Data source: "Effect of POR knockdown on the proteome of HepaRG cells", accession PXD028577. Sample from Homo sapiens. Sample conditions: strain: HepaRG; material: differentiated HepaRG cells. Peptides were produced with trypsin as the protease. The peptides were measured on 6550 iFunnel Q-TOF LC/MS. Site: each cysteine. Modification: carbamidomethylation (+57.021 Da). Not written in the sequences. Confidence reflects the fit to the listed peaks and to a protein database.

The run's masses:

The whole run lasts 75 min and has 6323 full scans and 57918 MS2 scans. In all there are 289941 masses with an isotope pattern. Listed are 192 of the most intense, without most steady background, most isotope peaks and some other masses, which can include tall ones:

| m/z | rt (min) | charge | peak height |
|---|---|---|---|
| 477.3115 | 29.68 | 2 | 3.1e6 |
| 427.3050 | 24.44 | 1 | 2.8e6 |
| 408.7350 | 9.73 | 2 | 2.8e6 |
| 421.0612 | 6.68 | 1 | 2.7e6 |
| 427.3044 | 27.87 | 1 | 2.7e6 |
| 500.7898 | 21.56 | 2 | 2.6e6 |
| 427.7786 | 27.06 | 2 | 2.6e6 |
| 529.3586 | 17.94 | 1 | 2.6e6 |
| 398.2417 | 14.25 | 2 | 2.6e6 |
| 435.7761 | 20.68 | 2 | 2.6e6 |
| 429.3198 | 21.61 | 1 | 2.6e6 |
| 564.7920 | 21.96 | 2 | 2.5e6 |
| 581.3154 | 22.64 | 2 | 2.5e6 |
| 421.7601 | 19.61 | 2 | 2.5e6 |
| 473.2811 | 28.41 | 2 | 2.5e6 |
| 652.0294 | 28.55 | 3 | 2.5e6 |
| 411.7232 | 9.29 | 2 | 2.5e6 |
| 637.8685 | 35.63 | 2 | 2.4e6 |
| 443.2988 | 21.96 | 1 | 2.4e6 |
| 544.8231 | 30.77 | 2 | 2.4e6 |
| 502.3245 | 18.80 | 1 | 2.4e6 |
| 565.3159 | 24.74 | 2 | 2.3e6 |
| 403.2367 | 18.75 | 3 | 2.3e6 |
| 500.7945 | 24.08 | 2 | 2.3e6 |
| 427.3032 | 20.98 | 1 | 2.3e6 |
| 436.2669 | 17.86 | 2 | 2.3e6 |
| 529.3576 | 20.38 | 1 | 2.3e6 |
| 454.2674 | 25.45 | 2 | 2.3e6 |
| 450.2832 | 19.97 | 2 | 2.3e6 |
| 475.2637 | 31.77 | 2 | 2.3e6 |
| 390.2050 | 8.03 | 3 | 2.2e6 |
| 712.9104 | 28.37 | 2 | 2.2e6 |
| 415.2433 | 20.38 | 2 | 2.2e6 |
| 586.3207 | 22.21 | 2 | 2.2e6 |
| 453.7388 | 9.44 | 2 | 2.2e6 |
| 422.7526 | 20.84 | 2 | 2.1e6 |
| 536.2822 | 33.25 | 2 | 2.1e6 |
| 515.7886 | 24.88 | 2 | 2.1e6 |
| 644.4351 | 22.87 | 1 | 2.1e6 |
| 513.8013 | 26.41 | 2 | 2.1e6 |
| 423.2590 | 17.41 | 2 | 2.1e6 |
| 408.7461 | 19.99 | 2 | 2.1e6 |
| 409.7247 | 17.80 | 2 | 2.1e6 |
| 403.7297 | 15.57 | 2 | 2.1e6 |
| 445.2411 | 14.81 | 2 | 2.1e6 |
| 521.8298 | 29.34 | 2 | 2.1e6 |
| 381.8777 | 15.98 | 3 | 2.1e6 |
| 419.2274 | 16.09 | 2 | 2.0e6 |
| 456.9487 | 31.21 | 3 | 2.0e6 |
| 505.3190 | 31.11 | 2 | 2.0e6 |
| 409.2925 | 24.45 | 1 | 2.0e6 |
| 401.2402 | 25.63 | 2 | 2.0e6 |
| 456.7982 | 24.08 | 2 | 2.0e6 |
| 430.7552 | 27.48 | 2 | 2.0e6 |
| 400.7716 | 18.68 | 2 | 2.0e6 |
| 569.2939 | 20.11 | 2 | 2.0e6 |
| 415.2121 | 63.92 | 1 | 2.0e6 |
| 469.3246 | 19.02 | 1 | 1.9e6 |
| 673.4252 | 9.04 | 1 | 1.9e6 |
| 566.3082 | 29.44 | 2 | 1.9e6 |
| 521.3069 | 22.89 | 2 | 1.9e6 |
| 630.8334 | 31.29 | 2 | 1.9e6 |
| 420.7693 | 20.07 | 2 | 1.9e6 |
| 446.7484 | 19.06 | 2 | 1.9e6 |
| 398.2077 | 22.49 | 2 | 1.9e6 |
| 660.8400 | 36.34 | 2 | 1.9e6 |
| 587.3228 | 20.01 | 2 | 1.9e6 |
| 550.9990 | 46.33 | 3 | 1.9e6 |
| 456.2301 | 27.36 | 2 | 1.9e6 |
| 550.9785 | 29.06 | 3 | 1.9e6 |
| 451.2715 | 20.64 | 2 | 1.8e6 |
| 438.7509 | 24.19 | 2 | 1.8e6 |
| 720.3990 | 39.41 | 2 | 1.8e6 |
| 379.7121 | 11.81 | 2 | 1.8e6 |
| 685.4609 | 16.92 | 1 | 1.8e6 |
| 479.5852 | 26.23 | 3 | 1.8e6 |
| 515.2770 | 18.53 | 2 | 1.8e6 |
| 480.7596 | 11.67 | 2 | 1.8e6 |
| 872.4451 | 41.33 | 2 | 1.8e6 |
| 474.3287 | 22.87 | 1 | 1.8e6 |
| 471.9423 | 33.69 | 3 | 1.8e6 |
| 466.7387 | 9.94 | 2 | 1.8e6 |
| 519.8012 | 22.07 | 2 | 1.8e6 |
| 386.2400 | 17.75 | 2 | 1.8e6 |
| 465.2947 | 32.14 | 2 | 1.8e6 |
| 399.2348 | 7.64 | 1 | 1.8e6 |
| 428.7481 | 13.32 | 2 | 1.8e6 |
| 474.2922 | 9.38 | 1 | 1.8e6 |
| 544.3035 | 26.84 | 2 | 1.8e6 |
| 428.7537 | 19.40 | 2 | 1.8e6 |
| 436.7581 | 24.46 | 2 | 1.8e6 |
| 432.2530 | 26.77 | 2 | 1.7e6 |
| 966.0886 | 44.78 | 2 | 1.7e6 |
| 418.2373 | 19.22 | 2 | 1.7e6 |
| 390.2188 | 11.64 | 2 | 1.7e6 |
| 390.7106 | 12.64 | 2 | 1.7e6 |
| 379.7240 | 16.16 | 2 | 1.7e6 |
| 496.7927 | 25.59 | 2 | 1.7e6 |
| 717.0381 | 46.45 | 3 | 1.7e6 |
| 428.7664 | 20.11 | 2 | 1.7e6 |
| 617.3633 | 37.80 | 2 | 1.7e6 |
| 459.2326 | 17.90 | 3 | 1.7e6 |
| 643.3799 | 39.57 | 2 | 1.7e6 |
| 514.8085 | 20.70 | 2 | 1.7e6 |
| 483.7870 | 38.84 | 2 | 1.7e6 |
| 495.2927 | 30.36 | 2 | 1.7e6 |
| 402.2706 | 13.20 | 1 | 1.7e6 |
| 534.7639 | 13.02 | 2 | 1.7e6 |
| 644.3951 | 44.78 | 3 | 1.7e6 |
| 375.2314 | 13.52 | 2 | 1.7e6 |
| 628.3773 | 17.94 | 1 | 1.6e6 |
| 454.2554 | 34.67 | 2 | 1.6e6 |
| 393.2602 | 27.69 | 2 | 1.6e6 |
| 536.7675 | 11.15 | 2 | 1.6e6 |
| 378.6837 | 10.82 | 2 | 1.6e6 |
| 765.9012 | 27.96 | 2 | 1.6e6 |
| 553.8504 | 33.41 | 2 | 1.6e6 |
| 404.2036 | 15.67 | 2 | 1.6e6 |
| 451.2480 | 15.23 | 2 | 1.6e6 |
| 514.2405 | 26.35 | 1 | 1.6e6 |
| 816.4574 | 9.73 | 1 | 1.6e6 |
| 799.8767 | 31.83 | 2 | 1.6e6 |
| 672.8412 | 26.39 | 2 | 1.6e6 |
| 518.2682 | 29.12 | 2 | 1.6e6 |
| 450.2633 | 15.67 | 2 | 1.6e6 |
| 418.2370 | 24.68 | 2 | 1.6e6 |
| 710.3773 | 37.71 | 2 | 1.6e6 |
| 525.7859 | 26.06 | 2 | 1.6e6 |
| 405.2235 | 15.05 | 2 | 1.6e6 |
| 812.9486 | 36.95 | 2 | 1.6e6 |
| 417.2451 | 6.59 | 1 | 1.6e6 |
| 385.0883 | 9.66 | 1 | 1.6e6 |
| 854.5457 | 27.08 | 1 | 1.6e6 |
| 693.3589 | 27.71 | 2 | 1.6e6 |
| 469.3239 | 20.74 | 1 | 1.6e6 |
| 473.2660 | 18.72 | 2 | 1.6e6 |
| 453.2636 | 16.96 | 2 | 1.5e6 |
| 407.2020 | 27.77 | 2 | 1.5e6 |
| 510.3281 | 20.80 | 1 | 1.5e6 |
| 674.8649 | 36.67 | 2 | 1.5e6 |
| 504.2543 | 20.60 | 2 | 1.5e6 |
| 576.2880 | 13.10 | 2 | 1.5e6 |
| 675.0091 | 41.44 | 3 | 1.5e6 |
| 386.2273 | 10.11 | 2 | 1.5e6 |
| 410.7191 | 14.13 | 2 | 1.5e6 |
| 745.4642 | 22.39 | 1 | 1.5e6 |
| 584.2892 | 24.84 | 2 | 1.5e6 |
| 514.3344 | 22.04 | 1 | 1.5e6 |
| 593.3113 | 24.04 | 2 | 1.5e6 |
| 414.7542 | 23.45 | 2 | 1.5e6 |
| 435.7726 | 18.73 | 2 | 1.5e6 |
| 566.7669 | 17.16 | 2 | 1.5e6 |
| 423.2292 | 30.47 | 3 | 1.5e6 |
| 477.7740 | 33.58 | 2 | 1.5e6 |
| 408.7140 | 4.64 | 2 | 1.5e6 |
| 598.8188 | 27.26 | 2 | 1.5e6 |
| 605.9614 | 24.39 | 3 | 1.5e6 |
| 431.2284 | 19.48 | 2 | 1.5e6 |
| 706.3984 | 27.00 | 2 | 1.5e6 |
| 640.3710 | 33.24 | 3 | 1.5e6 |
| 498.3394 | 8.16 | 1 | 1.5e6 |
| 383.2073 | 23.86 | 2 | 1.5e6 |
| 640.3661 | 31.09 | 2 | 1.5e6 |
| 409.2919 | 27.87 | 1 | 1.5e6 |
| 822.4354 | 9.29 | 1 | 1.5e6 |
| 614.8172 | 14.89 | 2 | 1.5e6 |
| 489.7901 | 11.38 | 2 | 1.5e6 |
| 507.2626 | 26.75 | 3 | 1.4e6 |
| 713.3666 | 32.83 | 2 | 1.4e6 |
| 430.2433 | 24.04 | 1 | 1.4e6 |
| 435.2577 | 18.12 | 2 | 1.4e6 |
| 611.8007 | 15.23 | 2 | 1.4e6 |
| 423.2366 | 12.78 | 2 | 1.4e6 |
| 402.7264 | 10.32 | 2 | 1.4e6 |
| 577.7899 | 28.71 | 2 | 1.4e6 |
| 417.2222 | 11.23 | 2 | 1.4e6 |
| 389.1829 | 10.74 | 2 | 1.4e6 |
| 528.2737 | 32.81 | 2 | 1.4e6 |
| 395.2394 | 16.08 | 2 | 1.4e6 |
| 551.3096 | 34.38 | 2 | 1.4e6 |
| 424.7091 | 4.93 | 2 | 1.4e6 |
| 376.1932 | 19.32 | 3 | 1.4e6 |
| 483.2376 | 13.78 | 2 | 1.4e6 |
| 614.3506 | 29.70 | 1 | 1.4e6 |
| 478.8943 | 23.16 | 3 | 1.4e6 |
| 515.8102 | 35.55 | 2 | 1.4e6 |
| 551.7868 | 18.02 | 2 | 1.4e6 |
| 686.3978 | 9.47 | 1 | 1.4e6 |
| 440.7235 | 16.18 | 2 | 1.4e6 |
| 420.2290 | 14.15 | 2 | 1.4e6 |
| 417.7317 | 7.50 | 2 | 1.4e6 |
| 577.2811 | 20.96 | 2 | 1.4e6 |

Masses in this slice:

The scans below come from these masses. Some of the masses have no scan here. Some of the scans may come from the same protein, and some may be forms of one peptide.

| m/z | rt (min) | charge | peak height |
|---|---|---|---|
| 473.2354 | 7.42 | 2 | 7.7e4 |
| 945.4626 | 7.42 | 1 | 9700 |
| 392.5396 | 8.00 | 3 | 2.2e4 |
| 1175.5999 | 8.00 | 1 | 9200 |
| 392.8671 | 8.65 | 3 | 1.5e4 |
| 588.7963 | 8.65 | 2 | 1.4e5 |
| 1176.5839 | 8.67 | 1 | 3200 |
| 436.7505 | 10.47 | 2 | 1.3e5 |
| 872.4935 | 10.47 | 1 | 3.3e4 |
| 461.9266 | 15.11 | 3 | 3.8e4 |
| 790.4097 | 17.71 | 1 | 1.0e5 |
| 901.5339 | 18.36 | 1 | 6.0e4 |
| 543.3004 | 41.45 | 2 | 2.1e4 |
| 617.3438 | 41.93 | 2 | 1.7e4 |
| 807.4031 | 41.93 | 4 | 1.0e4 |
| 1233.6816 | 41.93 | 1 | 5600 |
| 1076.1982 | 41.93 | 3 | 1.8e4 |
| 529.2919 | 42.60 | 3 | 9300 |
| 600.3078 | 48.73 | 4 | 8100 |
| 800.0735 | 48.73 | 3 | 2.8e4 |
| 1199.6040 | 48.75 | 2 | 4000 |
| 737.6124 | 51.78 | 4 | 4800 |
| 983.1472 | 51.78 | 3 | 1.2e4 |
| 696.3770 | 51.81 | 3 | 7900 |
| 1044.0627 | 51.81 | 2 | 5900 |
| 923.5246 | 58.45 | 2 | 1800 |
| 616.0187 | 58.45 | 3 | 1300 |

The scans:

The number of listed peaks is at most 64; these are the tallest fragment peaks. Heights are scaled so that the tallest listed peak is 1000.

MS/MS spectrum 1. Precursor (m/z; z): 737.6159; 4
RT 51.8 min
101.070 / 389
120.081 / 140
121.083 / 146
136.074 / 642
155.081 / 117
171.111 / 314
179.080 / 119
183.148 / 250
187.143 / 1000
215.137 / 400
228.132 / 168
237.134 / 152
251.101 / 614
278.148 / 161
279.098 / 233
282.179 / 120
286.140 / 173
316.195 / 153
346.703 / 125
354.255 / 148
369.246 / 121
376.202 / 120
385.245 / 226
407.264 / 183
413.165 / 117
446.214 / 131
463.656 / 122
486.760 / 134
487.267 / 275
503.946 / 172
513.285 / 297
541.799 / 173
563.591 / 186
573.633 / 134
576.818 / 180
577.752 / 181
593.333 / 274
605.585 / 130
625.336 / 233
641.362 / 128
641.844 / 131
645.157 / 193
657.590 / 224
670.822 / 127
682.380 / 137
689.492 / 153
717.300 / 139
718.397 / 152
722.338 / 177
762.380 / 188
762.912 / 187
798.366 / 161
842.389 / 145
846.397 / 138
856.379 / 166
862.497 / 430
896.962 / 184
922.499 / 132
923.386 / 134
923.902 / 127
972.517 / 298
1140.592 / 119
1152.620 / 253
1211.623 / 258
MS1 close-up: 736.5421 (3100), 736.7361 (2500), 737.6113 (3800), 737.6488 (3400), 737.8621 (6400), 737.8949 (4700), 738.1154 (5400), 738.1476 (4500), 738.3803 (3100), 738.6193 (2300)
Peaks accounted for: {"278.15": "y2 +MK", "762.38": "y7", "972.52": "y9 +PI", "486.76": "y9++", "279.10": "b2 +DY", "251.10": "a2", "120.08": "imm(F)", "136.07": "imm(Y)"}
Best candidate: DYLMSTHFWGPVANWGLPIAAINDMK
Match confidence: tentative, 60%
From: Mitochondrial pyruvate carrier 1 (MPC1, Q9Y5U8), if the peptide is right
Likely co-fragmented peptide: TIVAINKDPEAPIFQVADYGIVADLFK (4+, m/z 737.65): b2 215.14, b4 385.25, y3 407.26, y8 862.50, y10 1140.59, b11 1152.62, y11 1211.62

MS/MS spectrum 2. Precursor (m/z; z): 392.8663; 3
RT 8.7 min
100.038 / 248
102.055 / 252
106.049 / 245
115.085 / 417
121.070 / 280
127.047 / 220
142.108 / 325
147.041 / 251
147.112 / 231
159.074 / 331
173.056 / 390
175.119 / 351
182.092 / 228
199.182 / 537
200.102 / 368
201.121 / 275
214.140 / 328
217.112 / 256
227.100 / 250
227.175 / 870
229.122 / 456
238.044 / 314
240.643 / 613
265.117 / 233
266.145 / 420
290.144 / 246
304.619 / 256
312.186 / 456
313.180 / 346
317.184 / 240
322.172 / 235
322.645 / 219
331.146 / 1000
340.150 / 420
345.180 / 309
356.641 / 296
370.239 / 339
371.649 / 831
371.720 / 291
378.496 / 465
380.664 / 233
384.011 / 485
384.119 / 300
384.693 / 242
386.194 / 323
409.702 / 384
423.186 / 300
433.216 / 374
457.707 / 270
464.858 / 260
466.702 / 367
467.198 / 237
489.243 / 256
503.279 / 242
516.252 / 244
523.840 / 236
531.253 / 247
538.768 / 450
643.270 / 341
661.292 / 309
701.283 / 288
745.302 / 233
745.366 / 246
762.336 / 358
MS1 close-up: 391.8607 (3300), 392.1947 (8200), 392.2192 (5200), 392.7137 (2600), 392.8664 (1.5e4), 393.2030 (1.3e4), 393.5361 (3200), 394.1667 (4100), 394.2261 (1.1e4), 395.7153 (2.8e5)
Peaks accounted for: {"175.12": "y1 +R", "489.24": "y4 +GQE", "661.29": "y6 +N(+0.98)G", "331.15": "y6++", "762.34": "y7 +T", "227.18": "b2 +II", "745.37": "b8", "265.12": "y5-NH3++", "643.27": "y6-H2O", "745.30": "y7-NH3", "423.19": "y8-H2O++", "466.70": "y9-H2O++", "467.20": "y9-NH3++", "199.18": "a2", "102.06": "imm(E)"}
Best candidate: IISTTN(+0.98)GGQER
Match confidence: good, 95%
From: Amine oxidase [flavin-containing] B (MAOB, P27338)

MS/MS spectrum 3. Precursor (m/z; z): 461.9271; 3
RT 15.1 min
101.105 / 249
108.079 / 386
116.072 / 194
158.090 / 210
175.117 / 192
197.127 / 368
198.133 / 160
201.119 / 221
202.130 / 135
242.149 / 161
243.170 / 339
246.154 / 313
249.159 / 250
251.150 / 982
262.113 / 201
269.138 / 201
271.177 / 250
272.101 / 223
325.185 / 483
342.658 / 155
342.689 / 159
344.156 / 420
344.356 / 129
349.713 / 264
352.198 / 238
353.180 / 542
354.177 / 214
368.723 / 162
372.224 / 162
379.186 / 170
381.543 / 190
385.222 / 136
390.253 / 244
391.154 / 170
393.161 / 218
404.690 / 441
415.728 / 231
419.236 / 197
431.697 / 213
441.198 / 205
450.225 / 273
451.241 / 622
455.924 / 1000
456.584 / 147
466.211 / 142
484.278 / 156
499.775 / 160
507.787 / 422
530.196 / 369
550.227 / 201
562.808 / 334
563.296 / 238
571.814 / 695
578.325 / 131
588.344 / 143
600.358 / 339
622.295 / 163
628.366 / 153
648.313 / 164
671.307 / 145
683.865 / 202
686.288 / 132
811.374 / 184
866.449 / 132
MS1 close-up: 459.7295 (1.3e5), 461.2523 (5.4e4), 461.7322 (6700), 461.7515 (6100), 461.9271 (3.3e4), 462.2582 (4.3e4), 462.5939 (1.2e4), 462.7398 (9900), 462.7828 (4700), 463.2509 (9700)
Peaks accounted for: {"175.12": "y1 +R", "415.73": "y7++", "451.24": "y8++ +A", "507.79": "y9++ +L", "571.81": "y10++ +Q", "381.54": "y10+++", "628.37": "y11++ +L", "242.15": "b2 +QL", "158.09": "y1-NH3", "342.69": "y6-H2O++", "562.81": "y10-H2O++", "563.30": "y10-NH3++", "352.20": "b3-H2O", "353.18": "b3-NH3", "455.92": "prec-H2O+++"}
Best candidate: QLQLAQEAAQKR
Match confidence: firm, 99%
From: Plectin (PLEC, Q15149)

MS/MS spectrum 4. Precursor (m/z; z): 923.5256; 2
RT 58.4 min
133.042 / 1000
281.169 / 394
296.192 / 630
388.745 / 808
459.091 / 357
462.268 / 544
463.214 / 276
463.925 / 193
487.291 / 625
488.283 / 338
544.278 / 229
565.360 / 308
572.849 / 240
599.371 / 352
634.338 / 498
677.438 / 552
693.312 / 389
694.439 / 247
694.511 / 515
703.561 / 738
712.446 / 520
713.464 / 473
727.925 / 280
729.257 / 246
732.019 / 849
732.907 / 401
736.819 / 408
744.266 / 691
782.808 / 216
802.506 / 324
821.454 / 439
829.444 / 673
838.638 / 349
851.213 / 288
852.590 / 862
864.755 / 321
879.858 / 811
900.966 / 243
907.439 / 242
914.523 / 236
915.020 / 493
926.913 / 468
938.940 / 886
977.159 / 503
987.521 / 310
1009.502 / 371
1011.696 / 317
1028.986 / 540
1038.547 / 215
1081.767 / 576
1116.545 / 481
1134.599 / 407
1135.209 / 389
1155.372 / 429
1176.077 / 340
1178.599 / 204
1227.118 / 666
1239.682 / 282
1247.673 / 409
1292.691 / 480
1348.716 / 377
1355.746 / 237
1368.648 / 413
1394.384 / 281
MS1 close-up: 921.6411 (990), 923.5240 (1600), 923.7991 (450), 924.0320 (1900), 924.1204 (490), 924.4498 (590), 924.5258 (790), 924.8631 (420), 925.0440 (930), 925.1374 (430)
Peaks accounted for: {"544.28": "y5", "829.44": "y8 +TAL", "987.52": "y10 +SA", "1134.60": "y11 +F", "1247.67": "y12 +I", "1348.72": "y13 +T", "599.37": "b6", "712.45": "b7 +I", "694.44": "b7-H2O", "914.52": "prec-H2O++", "915.02": "prec-NH3++"}
Best candidate: LIGLTTIFSATALGFLAH
Match confidence: good, 85%
From: Amine oxidase [flavin-containing] B (MAOB, P27338)

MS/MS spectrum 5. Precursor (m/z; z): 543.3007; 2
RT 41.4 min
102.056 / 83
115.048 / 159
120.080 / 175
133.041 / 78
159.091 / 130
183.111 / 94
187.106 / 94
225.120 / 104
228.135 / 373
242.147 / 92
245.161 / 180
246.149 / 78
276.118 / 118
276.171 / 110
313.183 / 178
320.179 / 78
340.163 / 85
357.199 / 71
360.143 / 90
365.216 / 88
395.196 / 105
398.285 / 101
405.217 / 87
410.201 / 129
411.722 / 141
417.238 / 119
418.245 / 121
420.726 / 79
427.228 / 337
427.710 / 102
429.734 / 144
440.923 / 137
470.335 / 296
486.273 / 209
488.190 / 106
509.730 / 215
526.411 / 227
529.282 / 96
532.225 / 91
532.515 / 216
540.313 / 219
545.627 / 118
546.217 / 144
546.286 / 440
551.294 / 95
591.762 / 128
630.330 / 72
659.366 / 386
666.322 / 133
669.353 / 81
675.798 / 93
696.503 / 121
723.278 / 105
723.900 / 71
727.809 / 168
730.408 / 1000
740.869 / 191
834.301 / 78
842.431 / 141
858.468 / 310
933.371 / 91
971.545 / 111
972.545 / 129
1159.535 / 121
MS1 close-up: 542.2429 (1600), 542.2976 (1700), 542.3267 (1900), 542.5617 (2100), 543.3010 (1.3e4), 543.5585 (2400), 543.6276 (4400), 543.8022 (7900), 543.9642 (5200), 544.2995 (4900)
Peaks accounted for: {"417.24": "y3 +ELR", "546.29": "y4 +E", "659.37": "y5 +L", "730.41": "y6 +A", "858.47": "y7 +Q", "429.73": "y7++", "971.55": "y8 +L", "486.27": "y8++", "115.05": "b1 +(+43.01)-A", "228.14": "b2 +L", "427.23": "b4 +QA", "540.31": "b5 +L", "669.35": "b6 +E", "357.20": "y6-NH3++", "420.73": "y7-H2O++", "410.20": "b4-NH3", "313.18": "int(LQA)", "102.06": "imm(E)", "972.55": "y8 M+1"}
Best candidate: (+43.01)-ALQALEELR
Match confidence: good, 85%
From: Plectin (PLEC, Q15149)

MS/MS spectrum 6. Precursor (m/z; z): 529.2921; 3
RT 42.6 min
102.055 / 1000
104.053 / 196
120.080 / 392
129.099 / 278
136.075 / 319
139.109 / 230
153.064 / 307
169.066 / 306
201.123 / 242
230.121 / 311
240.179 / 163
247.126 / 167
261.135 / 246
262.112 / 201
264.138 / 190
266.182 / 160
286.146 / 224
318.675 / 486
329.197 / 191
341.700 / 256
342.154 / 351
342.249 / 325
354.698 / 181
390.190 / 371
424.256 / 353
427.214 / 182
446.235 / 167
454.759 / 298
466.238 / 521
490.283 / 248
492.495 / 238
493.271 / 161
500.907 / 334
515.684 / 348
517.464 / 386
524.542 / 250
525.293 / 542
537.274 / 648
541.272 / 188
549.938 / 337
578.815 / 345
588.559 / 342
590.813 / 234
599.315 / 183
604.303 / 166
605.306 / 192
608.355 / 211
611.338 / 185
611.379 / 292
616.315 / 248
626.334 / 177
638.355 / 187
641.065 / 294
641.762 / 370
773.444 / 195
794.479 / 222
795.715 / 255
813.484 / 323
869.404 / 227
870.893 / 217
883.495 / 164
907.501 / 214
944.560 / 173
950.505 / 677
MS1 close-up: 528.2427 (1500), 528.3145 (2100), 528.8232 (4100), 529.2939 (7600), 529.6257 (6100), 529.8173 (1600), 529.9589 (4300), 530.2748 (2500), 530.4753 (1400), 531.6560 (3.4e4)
Peaks accounted for: none
Best candidate: no confident match

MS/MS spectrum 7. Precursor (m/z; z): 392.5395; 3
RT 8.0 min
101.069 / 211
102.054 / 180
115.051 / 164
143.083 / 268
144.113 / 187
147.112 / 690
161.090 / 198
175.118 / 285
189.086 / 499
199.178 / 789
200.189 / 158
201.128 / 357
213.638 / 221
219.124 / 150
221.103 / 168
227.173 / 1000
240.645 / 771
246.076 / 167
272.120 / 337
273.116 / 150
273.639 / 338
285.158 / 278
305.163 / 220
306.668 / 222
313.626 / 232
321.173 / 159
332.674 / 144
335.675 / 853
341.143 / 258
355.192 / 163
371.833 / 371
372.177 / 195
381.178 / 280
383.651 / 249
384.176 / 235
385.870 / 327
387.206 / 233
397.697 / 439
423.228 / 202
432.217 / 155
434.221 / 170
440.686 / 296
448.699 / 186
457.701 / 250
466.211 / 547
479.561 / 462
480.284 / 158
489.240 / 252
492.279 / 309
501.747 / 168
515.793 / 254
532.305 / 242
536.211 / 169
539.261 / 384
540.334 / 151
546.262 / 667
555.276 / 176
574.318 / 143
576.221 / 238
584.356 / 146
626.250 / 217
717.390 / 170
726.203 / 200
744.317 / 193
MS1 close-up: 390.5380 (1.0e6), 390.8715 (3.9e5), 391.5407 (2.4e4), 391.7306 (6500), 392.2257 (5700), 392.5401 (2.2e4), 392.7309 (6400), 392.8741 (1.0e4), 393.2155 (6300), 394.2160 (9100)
Compared with scan 2, the neutral mass is about 0.98 Da lighter. Shared peaks include scan 2's b2, y1 and y4.
Peaks accounted for: {"175.12": "y1 +R", "432.22": "y3 +QE", "489.24": "y4 +G", "546.26": "y5 +G", "273.64": "y5++", "381.18": "y7++ +TN", "227.17": "b2 +II", "744.32": "y7-NH3", "372.18": "y7-H2O++", "466.21": "y9-H2O++", "199.18": "a2", "273.12": "int(TNG)", "101.07": "imm(Q)", "102.05": "imm(E)"}
Best candidate: IISTTNGGQER
Match confidence: firm, 99%
From: Amine oxidase [flavin-containing] B (MAOB, P27338)

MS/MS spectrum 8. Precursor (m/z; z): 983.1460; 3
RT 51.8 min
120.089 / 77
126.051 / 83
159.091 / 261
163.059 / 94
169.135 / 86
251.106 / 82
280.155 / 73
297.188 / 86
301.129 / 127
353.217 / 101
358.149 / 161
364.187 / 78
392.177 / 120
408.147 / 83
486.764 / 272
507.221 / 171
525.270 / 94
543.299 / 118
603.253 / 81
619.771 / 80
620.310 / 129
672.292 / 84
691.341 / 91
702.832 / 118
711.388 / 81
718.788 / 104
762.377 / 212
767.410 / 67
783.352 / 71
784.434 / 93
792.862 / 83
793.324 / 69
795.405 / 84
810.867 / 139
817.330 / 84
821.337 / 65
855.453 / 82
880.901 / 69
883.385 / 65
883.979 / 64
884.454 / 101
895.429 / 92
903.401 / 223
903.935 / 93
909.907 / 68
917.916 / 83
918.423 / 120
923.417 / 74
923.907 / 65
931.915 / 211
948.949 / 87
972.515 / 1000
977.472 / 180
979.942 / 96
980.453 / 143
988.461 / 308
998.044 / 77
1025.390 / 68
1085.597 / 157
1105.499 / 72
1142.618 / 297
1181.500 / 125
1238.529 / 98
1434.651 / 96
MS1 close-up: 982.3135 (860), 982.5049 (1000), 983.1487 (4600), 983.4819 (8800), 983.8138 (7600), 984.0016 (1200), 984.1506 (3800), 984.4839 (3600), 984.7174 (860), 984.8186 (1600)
Peaks accounted for: {"507.22": "y4", "620.31": "y5 +I", "691.34": "y6 +A", "762.38": "y7 +A", "972.52": "y9 +PI", "486.76": "y9++", "1085.60": "y10 +L", "543.30": "y10++", "1142.62": "y11 +G", "855.45": "y16++", "883.98": "y17++ +G", "392.18": "b3 +DYL", "1181.50": "b9", "1238.53": "b10 +G", "619.77": "b10++", "1434.65": "b12 +PV", "903.40": "b15++ +ANW", "931.92": "b16++ +G", "988.46": "b17++ +L", "923.42": "b16-NH3++", "979.94": "b17-NH3++", "251.11": "a2", "364.19": "a3", "977.47": "prec-NH3+++", "301.13": "int(NW)", "353.22": "int(PIAA)", "358.15": "int(NWG)", "159.09": "imm(W)"}
Best candidate: DYLMSTHFWGPVANWGLPIAAINDMK
Match confidence: good, 90%
From: Mitochondrial pyruvate carrier 1 (MPC1, Q9Y5U8)

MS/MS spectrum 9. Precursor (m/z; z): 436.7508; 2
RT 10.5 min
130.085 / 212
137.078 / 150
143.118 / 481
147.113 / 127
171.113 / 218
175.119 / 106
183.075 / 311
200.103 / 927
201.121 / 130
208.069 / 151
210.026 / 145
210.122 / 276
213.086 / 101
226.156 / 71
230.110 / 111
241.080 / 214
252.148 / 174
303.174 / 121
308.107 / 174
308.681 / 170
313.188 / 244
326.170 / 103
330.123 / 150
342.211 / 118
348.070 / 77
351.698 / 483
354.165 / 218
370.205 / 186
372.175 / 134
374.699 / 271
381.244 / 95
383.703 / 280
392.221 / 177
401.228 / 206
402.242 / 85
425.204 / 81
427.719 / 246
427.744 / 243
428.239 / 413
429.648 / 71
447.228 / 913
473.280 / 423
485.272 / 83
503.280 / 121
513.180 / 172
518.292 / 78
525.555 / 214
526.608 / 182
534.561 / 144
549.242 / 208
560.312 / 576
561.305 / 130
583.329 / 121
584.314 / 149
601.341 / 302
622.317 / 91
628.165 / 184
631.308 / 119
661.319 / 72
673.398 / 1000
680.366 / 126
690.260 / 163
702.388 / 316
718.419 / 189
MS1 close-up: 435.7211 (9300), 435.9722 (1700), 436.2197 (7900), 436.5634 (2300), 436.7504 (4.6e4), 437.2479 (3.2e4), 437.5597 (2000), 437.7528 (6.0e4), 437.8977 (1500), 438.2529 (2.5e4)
Peaks accounted for: {"175.12": "y1 +R", "303.17": "y2 +Q", "447.23": "y4 +GS", "560.31": "y5 +I", "673.40": "y6 +I", "401.23": "y7++ +Q", "200.10": "b2 +AQ", "313.19": "b3 +I", "392.22": "y7-H2O++", "183.08": "b2-NH3", "680.37": "b7-H2O", "427.74": "prec-H2O++", "428.24": "prec-NH3++"}
Best candidate: AQIIGSQR
Match confidence: firm, 99%
From: Threonine synthase-like 1 (THNSL1, Q8IYQ7)

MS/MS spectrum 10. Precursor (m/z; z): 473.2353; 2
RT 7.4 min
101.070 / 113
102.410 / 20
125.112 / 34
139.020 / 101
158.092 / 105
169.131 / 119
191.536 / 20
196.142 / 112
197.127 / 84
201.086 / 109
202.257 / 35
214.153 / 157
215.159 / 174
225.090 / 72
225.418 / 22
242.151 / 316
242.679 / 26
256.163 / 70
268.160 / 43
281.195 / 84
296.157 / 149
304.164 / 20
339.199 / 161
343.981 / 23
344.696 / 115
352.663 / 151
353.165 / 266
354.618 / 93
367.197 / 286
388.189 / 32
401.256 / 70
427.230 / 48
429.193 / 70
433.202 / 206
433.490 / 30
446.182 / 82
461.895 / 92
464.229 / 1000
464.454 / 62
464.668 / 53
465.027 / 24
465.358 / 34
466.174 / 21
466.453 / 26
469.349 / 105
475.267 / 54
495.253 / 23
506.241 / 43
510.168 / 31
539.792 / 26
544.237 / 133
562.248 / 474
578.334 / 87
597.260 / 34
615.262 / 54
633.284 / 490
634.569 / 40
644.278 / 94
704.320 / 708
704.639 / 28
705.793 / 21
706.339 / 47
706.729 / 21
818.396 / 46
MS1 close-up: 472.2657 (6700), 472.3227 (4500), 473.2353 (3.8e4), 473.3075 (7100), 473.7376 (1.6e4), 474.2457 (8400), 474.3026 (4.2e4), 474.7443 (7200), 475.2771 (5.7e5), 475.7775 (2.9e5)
Peaks accounted for: {"304.16": "y2 +ER", "433.20": "y3 +E", "562.25": "y4 +E", "633.28": "y5 +A", "704.32": "y6 +A", "352.66": "y6++", "242.15": "b2 +QL", "158.09": "y1-NH3", "544.24": "y4-H2O", "615.26": "y5-H2O", "296.16": "b3-NH3", "367.20": "b4-NH3", "495.25": "b5-H2O", "101.07": "a1", "214.15": "a2", "464.23": "prec-H2O++", "201.09": "int(AE)"}
Best candidate: QLAAEEER
Match confidence: firm, 99%
From: Plectin (PLEC, Q15149)

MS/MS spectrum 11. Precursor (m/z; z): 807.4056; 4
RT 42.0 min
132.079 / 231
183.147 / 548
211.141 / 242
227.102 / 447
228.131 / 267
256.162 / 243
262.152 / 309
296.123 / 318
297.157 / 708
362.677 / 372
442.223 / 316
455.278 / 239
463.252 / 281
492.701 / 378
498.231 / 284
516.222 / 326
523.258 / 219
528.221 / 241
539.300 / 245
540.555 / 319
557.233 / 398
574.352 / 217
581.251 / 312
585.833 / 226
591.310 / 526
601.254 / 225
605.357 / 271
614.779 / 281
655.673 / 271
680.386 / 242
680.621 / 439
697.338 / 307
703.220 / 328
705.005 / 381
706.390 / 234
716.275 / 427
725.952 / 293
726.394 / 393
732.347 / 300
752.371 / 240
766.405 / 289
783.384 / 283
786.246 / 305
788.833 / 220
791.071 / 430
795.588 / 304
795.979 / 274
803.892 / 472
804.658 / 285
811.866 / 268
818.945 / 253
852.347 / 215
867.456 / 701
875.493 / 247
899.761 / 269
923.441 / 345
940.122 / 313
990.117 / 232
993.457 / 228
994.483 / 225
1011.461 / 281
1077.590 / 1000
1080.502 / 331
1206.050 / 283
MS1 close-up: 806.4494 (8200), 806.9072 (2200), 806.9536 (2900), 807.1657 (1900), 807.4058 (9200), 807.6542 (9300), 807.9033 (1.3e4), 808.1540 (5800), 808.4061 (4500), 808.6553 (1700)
Peaks accounted for: {"766.41": "y6", "867.46": "y7 +T", "1077.59": "y9 +PI", "539.30": "y9++", "211.14": "b2 +IP", "697.34": "b6", "1011.46": "b8 +WQ", "993.46": "b8-H2O", "1080.50": "b9-H2O", "183.15": "a2"}
Best candidate: IPEDEIWQSEPESVDVPAQPITTTFLER
Match confidence: tentative, 60%
From: Amine oxidase [flavin-containing] B (MAOB, P27338), if the peptide is right

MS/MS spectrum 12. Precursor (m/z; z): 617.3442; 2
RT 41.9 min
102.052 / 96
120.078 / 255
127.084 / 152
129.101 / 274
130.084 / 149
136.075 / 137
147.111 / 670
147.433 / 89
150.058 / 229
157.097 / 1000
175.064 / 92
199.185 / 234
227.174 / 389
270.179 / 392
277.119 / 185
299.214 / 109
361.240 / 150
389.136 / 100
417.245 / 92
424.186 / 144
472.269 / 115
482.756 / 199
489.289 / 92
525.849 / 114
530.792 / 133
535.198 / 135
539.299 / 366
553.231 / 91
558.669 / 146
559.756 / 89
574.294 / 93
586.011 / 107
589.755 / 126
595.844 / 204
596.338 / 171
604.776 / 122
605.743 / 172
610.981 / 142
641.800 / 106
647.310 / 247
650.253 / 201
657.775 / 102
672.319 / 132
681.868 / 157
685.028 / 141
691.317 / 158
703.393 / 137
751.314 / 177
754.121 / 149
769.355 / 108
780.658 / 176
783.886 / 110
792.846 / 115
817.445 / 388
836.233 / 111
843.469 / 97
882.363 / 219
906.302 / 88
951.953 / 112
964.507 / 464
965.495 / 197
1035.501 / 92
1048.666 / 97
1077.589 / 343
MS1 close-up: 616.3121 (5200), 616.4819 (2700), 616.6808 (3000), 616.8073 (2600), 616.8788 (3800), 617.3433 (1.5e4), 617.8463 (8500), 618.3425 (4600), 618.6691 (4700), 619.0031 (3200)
Peaks accounted for: {"147.11": "y1 +K", "361.24": "y3 +TL", "703.39": "y6 +DVQ", "817.45": "y7 +N", "964.51": "y8 +F", "482.76": "y8++", "1077.59": "y9 +L", "539.30": "y9++", "157.10": "b1 +(+43.01)-L", "270.18": "b2 +L", "417.25": "b3 +F", "130.08": "y1-NH3", "472.27": "y4-NH3", "530.79": "y9-NH3++", "129.10": "a1", "120.08": "imm(F)"}
Best candidate: (+43.01)-LLFNDVQTLK
Match confidence: good, 85%
From: Plectin (PLEC, Q15149)

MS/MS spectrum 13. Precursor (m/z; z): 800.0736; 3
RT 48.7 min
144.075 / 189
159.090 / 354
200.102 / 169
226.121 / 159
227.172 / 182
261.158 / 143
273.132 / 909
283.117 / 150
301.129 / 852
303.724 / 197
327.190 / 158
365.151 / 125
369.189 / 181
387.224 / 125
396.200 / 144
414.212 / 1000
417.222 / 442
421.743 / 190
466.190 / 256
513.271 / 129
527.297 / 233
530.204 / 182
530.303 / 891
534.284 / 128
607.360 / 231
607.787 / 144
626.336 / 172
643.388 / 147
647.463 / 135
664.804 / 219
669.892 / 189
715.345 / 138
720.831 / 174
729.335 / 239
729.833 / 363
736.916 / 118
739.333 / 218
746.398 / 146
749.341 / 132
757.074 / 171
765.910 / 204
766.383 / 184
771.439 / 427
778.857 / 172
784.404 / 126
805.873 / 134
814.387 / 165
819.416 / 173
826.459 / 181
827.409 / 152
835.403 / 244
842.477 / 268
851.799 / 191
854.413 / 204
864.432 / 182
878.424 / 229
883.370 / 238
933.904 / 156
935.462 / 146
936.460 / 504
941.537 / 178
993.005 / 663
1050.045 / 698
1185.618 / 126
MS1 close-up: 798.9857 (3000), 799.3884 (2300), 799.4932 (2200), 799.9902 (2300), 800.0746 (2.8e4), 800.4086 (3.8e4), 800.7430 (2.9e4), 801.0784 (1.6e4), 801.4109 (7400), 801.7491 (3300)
Peaks accounted for: {"417.22": "y4", "530.30": "y5 +I", "643.39": "y6 +L", "771.44": "y7 +Q", "842.48": "y8 +A", "421.74": "y8++", "941.54": "y9 +V", "827.41": "y15++", "936.46": "y17++ +FA", "993.01": "y18++ +L", "301.13": "b2 +NW", "414.21": "b3 +L", "527.30": "b4 +L", "607.79": "b10++", "664.80": "b11++ +N", "729.34": "b12++ +E", "778.86": "b13++ +V", "814.39": "b14++ +A", "878.42": "b15++ +Q", "513.27": "y5-NH3", "854.41": "y16-NH3++", "283.12": "b2-H2O", "396.20": "b3-H2O", "720.83": "b12-NH3++", "805.87": "b14-NH3++", "273.13": "a2", "200.10": "int(AQ)", "261.16": "int(LF)", "159.09": "imm(W)", "729.83": "b12++ M+1"}
Best candidate: NWLLFACHATNEVAQLIQGGR
Match confidence: firm, 99%
From: Mitochondrial pyruvate carrier 1 (MPC1, Q9Y5U8)

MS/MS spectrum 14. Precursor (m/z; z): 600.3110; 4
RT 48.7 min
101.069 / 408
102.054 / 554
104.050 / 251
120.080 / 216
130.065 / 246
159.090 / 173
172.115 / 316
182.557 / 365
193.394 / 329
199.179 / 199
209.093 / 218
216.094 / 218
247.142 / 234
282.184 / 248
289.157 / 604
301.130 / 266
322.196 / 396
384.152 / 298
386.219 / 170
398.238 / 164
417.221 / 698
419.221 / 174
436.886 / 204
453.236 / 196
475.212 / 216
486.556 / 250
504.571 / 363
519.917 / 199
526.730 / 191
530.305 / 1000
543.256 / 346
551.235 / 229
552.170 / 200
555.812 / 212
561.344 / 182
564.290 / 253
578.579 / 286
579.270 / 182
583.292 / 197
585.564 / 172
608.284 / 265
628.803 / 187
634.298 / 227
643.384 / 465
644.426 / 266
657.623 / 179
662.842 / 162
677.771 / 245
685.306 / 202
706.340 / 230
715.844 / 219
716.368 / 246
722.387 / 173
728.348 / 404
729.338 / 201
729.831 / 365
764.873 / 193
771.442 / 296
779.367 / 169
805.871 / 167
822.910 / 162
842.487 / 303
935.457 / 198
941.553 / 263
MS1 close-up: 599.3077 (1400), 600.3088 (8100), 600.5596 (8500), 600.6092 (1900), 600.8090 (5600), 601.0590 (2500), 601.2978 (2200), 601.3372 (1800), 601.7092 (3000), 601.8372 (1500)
The same neutral mass as scan 13, at another charge and at about the same time. Recurring here: scan 13's b2, b12++, y4, y5, y6, y7, y8 and y9.
Peaks accounted for: {"289.16": "y3 +GGR", "417.22": "y4 +Q", "530.31": "y5 +I", "643.38": "y6 +L", "322.20": "y6++", "771.44": "y7 +Q", "842.49": "y8 +A", "941.55": "y9 +V", "301.13": "b2 +NW", "729.34": "b12++", "805.87": "b14-NH3++", "386.22": "a3", "102.05": "imm(E)", "120.08": "imm(F)", "159.09": "imm(W)"}
Best candidate: NWLLFACHATNEVAQLIQGGR
Match confidence: good, 90%
From: Mitochondrial pyruvate carrier 1 (MPC1, Q9Y5U8)

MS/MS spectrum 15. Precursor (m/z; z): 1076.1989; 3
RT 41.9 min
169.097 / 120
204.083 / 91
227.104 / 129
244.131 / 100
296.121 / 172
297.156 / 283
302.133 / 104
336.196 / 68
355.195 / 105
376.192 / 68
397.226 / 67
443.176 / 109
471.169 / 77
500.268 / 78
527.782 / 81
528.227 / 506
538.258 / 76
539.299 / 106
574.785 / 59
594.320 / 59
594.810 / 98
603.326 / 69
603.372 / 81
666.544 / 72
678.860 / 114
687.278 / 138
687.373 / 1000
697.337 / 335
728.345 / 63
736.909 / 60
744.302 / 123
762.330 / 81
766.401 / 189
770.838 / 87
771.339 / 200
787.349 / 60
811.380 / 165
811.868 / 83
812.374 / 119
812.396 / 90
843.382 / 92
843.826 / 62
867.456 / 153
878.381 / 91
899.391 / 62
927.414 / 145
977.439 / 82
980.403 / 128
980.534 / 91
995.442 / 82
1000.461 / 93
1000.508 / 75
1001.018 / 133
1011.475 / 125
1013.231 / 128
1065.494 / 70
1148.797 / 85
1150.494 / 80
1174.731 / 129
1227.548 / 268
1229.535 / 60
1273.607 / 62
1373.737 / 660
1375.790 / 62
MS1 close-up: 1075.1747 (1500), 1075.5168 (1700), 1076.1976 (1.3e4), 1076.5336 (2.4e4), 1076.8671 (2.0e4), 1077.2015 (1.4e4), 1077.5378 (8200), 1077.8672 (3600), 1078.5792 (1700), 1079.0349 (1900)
Peaks accounted for: {"766.40": "y6", "867.46": "y7 +T", "980.53": "y8 +I", "539.30": "y9++ +P", "603.33": "y10++ +Q", "1373.74": "y12 +PA", "687.37": "y12++", "736.91": "y13++ +V", "1000.51": "y18++", "697.34": "b6", "1011.48": "b8 +WQ", "1227.55": "b10 +SE", "594.32": "y10-H2O++", "594.81": "y10-NH3++", "678.86": "y12-NH3++", "297.16": "int(PAQ)", "302.13": "int(SVD)", "443.18": "int(SEPE)", "471.17": "int(PEDE)", "528.23": "int(PESVD)", "1001.02": "y18++ M+1"}
Best candidate: IPEDEIWQSEPESVDVPAQPITTTFLER
Match confidence: good, 90%
From: Amine oxidase [flavin-containing] B (MAOB, P27338)

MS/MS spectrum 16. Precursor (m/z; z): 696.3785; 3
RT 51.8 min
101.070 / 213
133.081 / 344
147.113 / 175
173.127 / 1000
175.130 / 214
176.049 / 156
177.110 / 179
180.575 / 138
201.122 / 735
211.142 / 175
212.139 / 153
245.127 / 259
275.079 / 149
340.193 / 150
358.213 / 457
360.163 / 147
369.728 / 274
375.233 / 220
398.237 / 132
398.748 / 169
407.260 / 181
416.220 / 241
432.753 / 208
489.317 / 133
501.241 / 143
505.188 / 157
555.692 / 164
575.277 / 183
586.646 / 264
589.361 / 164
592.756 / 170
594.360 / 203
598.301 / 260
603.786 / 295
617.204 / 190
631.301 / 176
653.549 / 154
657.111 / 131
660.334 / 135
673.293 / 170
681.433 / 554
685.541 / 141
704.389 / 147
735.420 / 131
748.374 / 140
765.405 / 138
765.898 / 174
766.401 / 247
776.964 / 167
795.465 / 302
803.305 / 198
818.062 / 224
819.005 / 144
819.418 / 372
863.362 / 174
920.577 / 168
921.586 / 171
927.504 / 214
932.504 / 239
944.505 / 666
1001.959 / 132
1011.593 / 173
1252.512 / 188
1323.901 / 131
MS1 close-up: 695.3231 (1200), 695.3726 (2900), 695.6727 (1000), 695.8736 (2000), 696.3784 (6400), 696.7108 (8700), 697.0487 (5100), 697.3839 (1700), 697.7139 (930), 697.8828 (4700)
Peaks accounted for: {"375.23": "y3 +LSR", "589.36": "y5 +TI", "704.39": "y6 +D", "819.42": "y7 +D", "932.50": "y8 +I", "575.28": "y10++ +GC", "603.79": "y11++ +G", "660.33": "y12++ +L", "765.41": "y14++ +PL", "201.12": "b2 +TV", "245.13": "y2-NH3", "358.21": "y3-NH3", "173.13": "a2", "275.08": "int(GGC)", "598.30": "int(PLLGGC)", "681.43": "int(PFLPLL)"}
Best candidate: TVPFLPLLGGCIDDTILSR
Match confidence: firm, 99%
From: Large ribosomal subunit protein uL10m (MRPL10, Q7Z7H8)

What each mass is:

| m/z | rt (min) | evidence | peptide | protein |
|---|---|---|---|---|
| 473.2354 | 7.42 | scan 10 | QLAAEEER | PLEC |
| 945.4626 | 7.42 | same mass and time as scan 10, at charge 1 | QLAAEEER | PLEC |
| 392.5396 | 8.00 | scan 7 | IISTTNGGQER | MAOB |
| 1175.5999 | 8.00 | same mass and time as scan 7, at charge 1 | IISTTNGGQER | MAOB |
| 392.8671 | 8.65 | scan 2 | IISTTN(+0.98)GGQER | MAOB |
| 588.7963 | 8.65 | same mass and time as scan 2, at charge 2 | IISTTN(+0.98)GGQER | MAOB |
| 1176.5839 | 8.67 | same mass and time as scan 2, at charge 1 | IISTTN(+0.98)GGQER | MAOB |
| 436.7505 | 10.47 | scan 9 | AQIIGSQR | THNSL1 |
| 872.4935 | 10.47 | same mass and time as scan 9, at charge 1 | AQIIGSQR | THNSL1 |
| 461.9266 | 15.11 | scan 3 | QLQLAQEAAQKR | PLEC |
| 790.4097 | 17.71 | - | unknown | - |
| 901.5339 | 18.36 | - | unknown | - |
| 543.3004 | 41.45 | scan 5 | (+43.01)-ALQALEELR | PLEC |
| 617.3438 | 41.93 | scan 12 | (+43.01)-LLFNDVQTLK | PLEC |
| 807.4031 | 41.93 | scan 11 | IPEDEIWQSEPESVDVPAQPITTTFLER (uncertain) | MAOB, if the peptide is right |
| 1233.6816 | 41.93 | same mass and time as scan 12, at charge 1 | (+43.01)-LLFNDVQTLK | PLEC |
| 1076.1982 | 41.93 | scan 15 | IPEDEIWQSEPESVDVPAQPITTTFLER | MAOB |
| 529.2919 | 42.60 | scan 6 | unknown | - |
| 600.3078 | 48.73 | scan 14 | NWLLFACHATNEVAQLIQGGR | MPC1 |
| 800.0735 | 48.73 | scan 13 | NWLLFACHATNEVAQLIQGGR | MPC1 |
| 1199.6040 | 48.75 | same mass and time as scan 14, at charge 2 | NWLLFACHATNEVAQLIQGGR | MPC1 |
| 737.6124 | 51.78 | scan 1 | DYLMSTHFWGPVANWGLPIAAINDMK (uncertain) | MPC1, if the peptide is right |
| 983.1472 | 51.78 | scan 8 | DYLMSTHFWGPVANWGLPIAAINDMK | MPC1 |
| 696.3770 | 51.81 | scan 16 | TVPFLPLLGGCIDDTILSR | MRPL10 |
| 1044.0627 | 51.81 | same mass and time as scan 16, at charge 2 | TVPFLPLLGGCIDDTILSR | MRPL10 |
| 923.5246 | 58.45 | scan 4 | LIGLTTIFSATALGFLAH | MAOB |
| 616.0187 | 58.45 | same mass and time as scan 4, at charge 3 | LIGLTTIFSATALGFLAH | MAOB |

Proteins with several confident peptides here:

- Scans 2, 4, 7 and 15: 3 peptides of Amine oxidase [flavin-containing] B (MAOB, P27338). These scans cover residues 198-208, 457-484 and 495-512 of its 520 residues. Scan 11 may belong here too.
- Scans 3, 5, 10 and 12: 4 peptides of Plectin (PLEC, Q15149). These scans cover residues 588-597, 1671-1679, 2111-2118 and 2172-2183 of its 4684 residues.
- Scans 8, 13 and 14: 2 peptides of Mitochondrial pyruvate carrier 1 (MPC1, Q9Y5U8). These scans cover residues 20-45 and 77-97 of its 109 residues. Scan 1 may belong here too.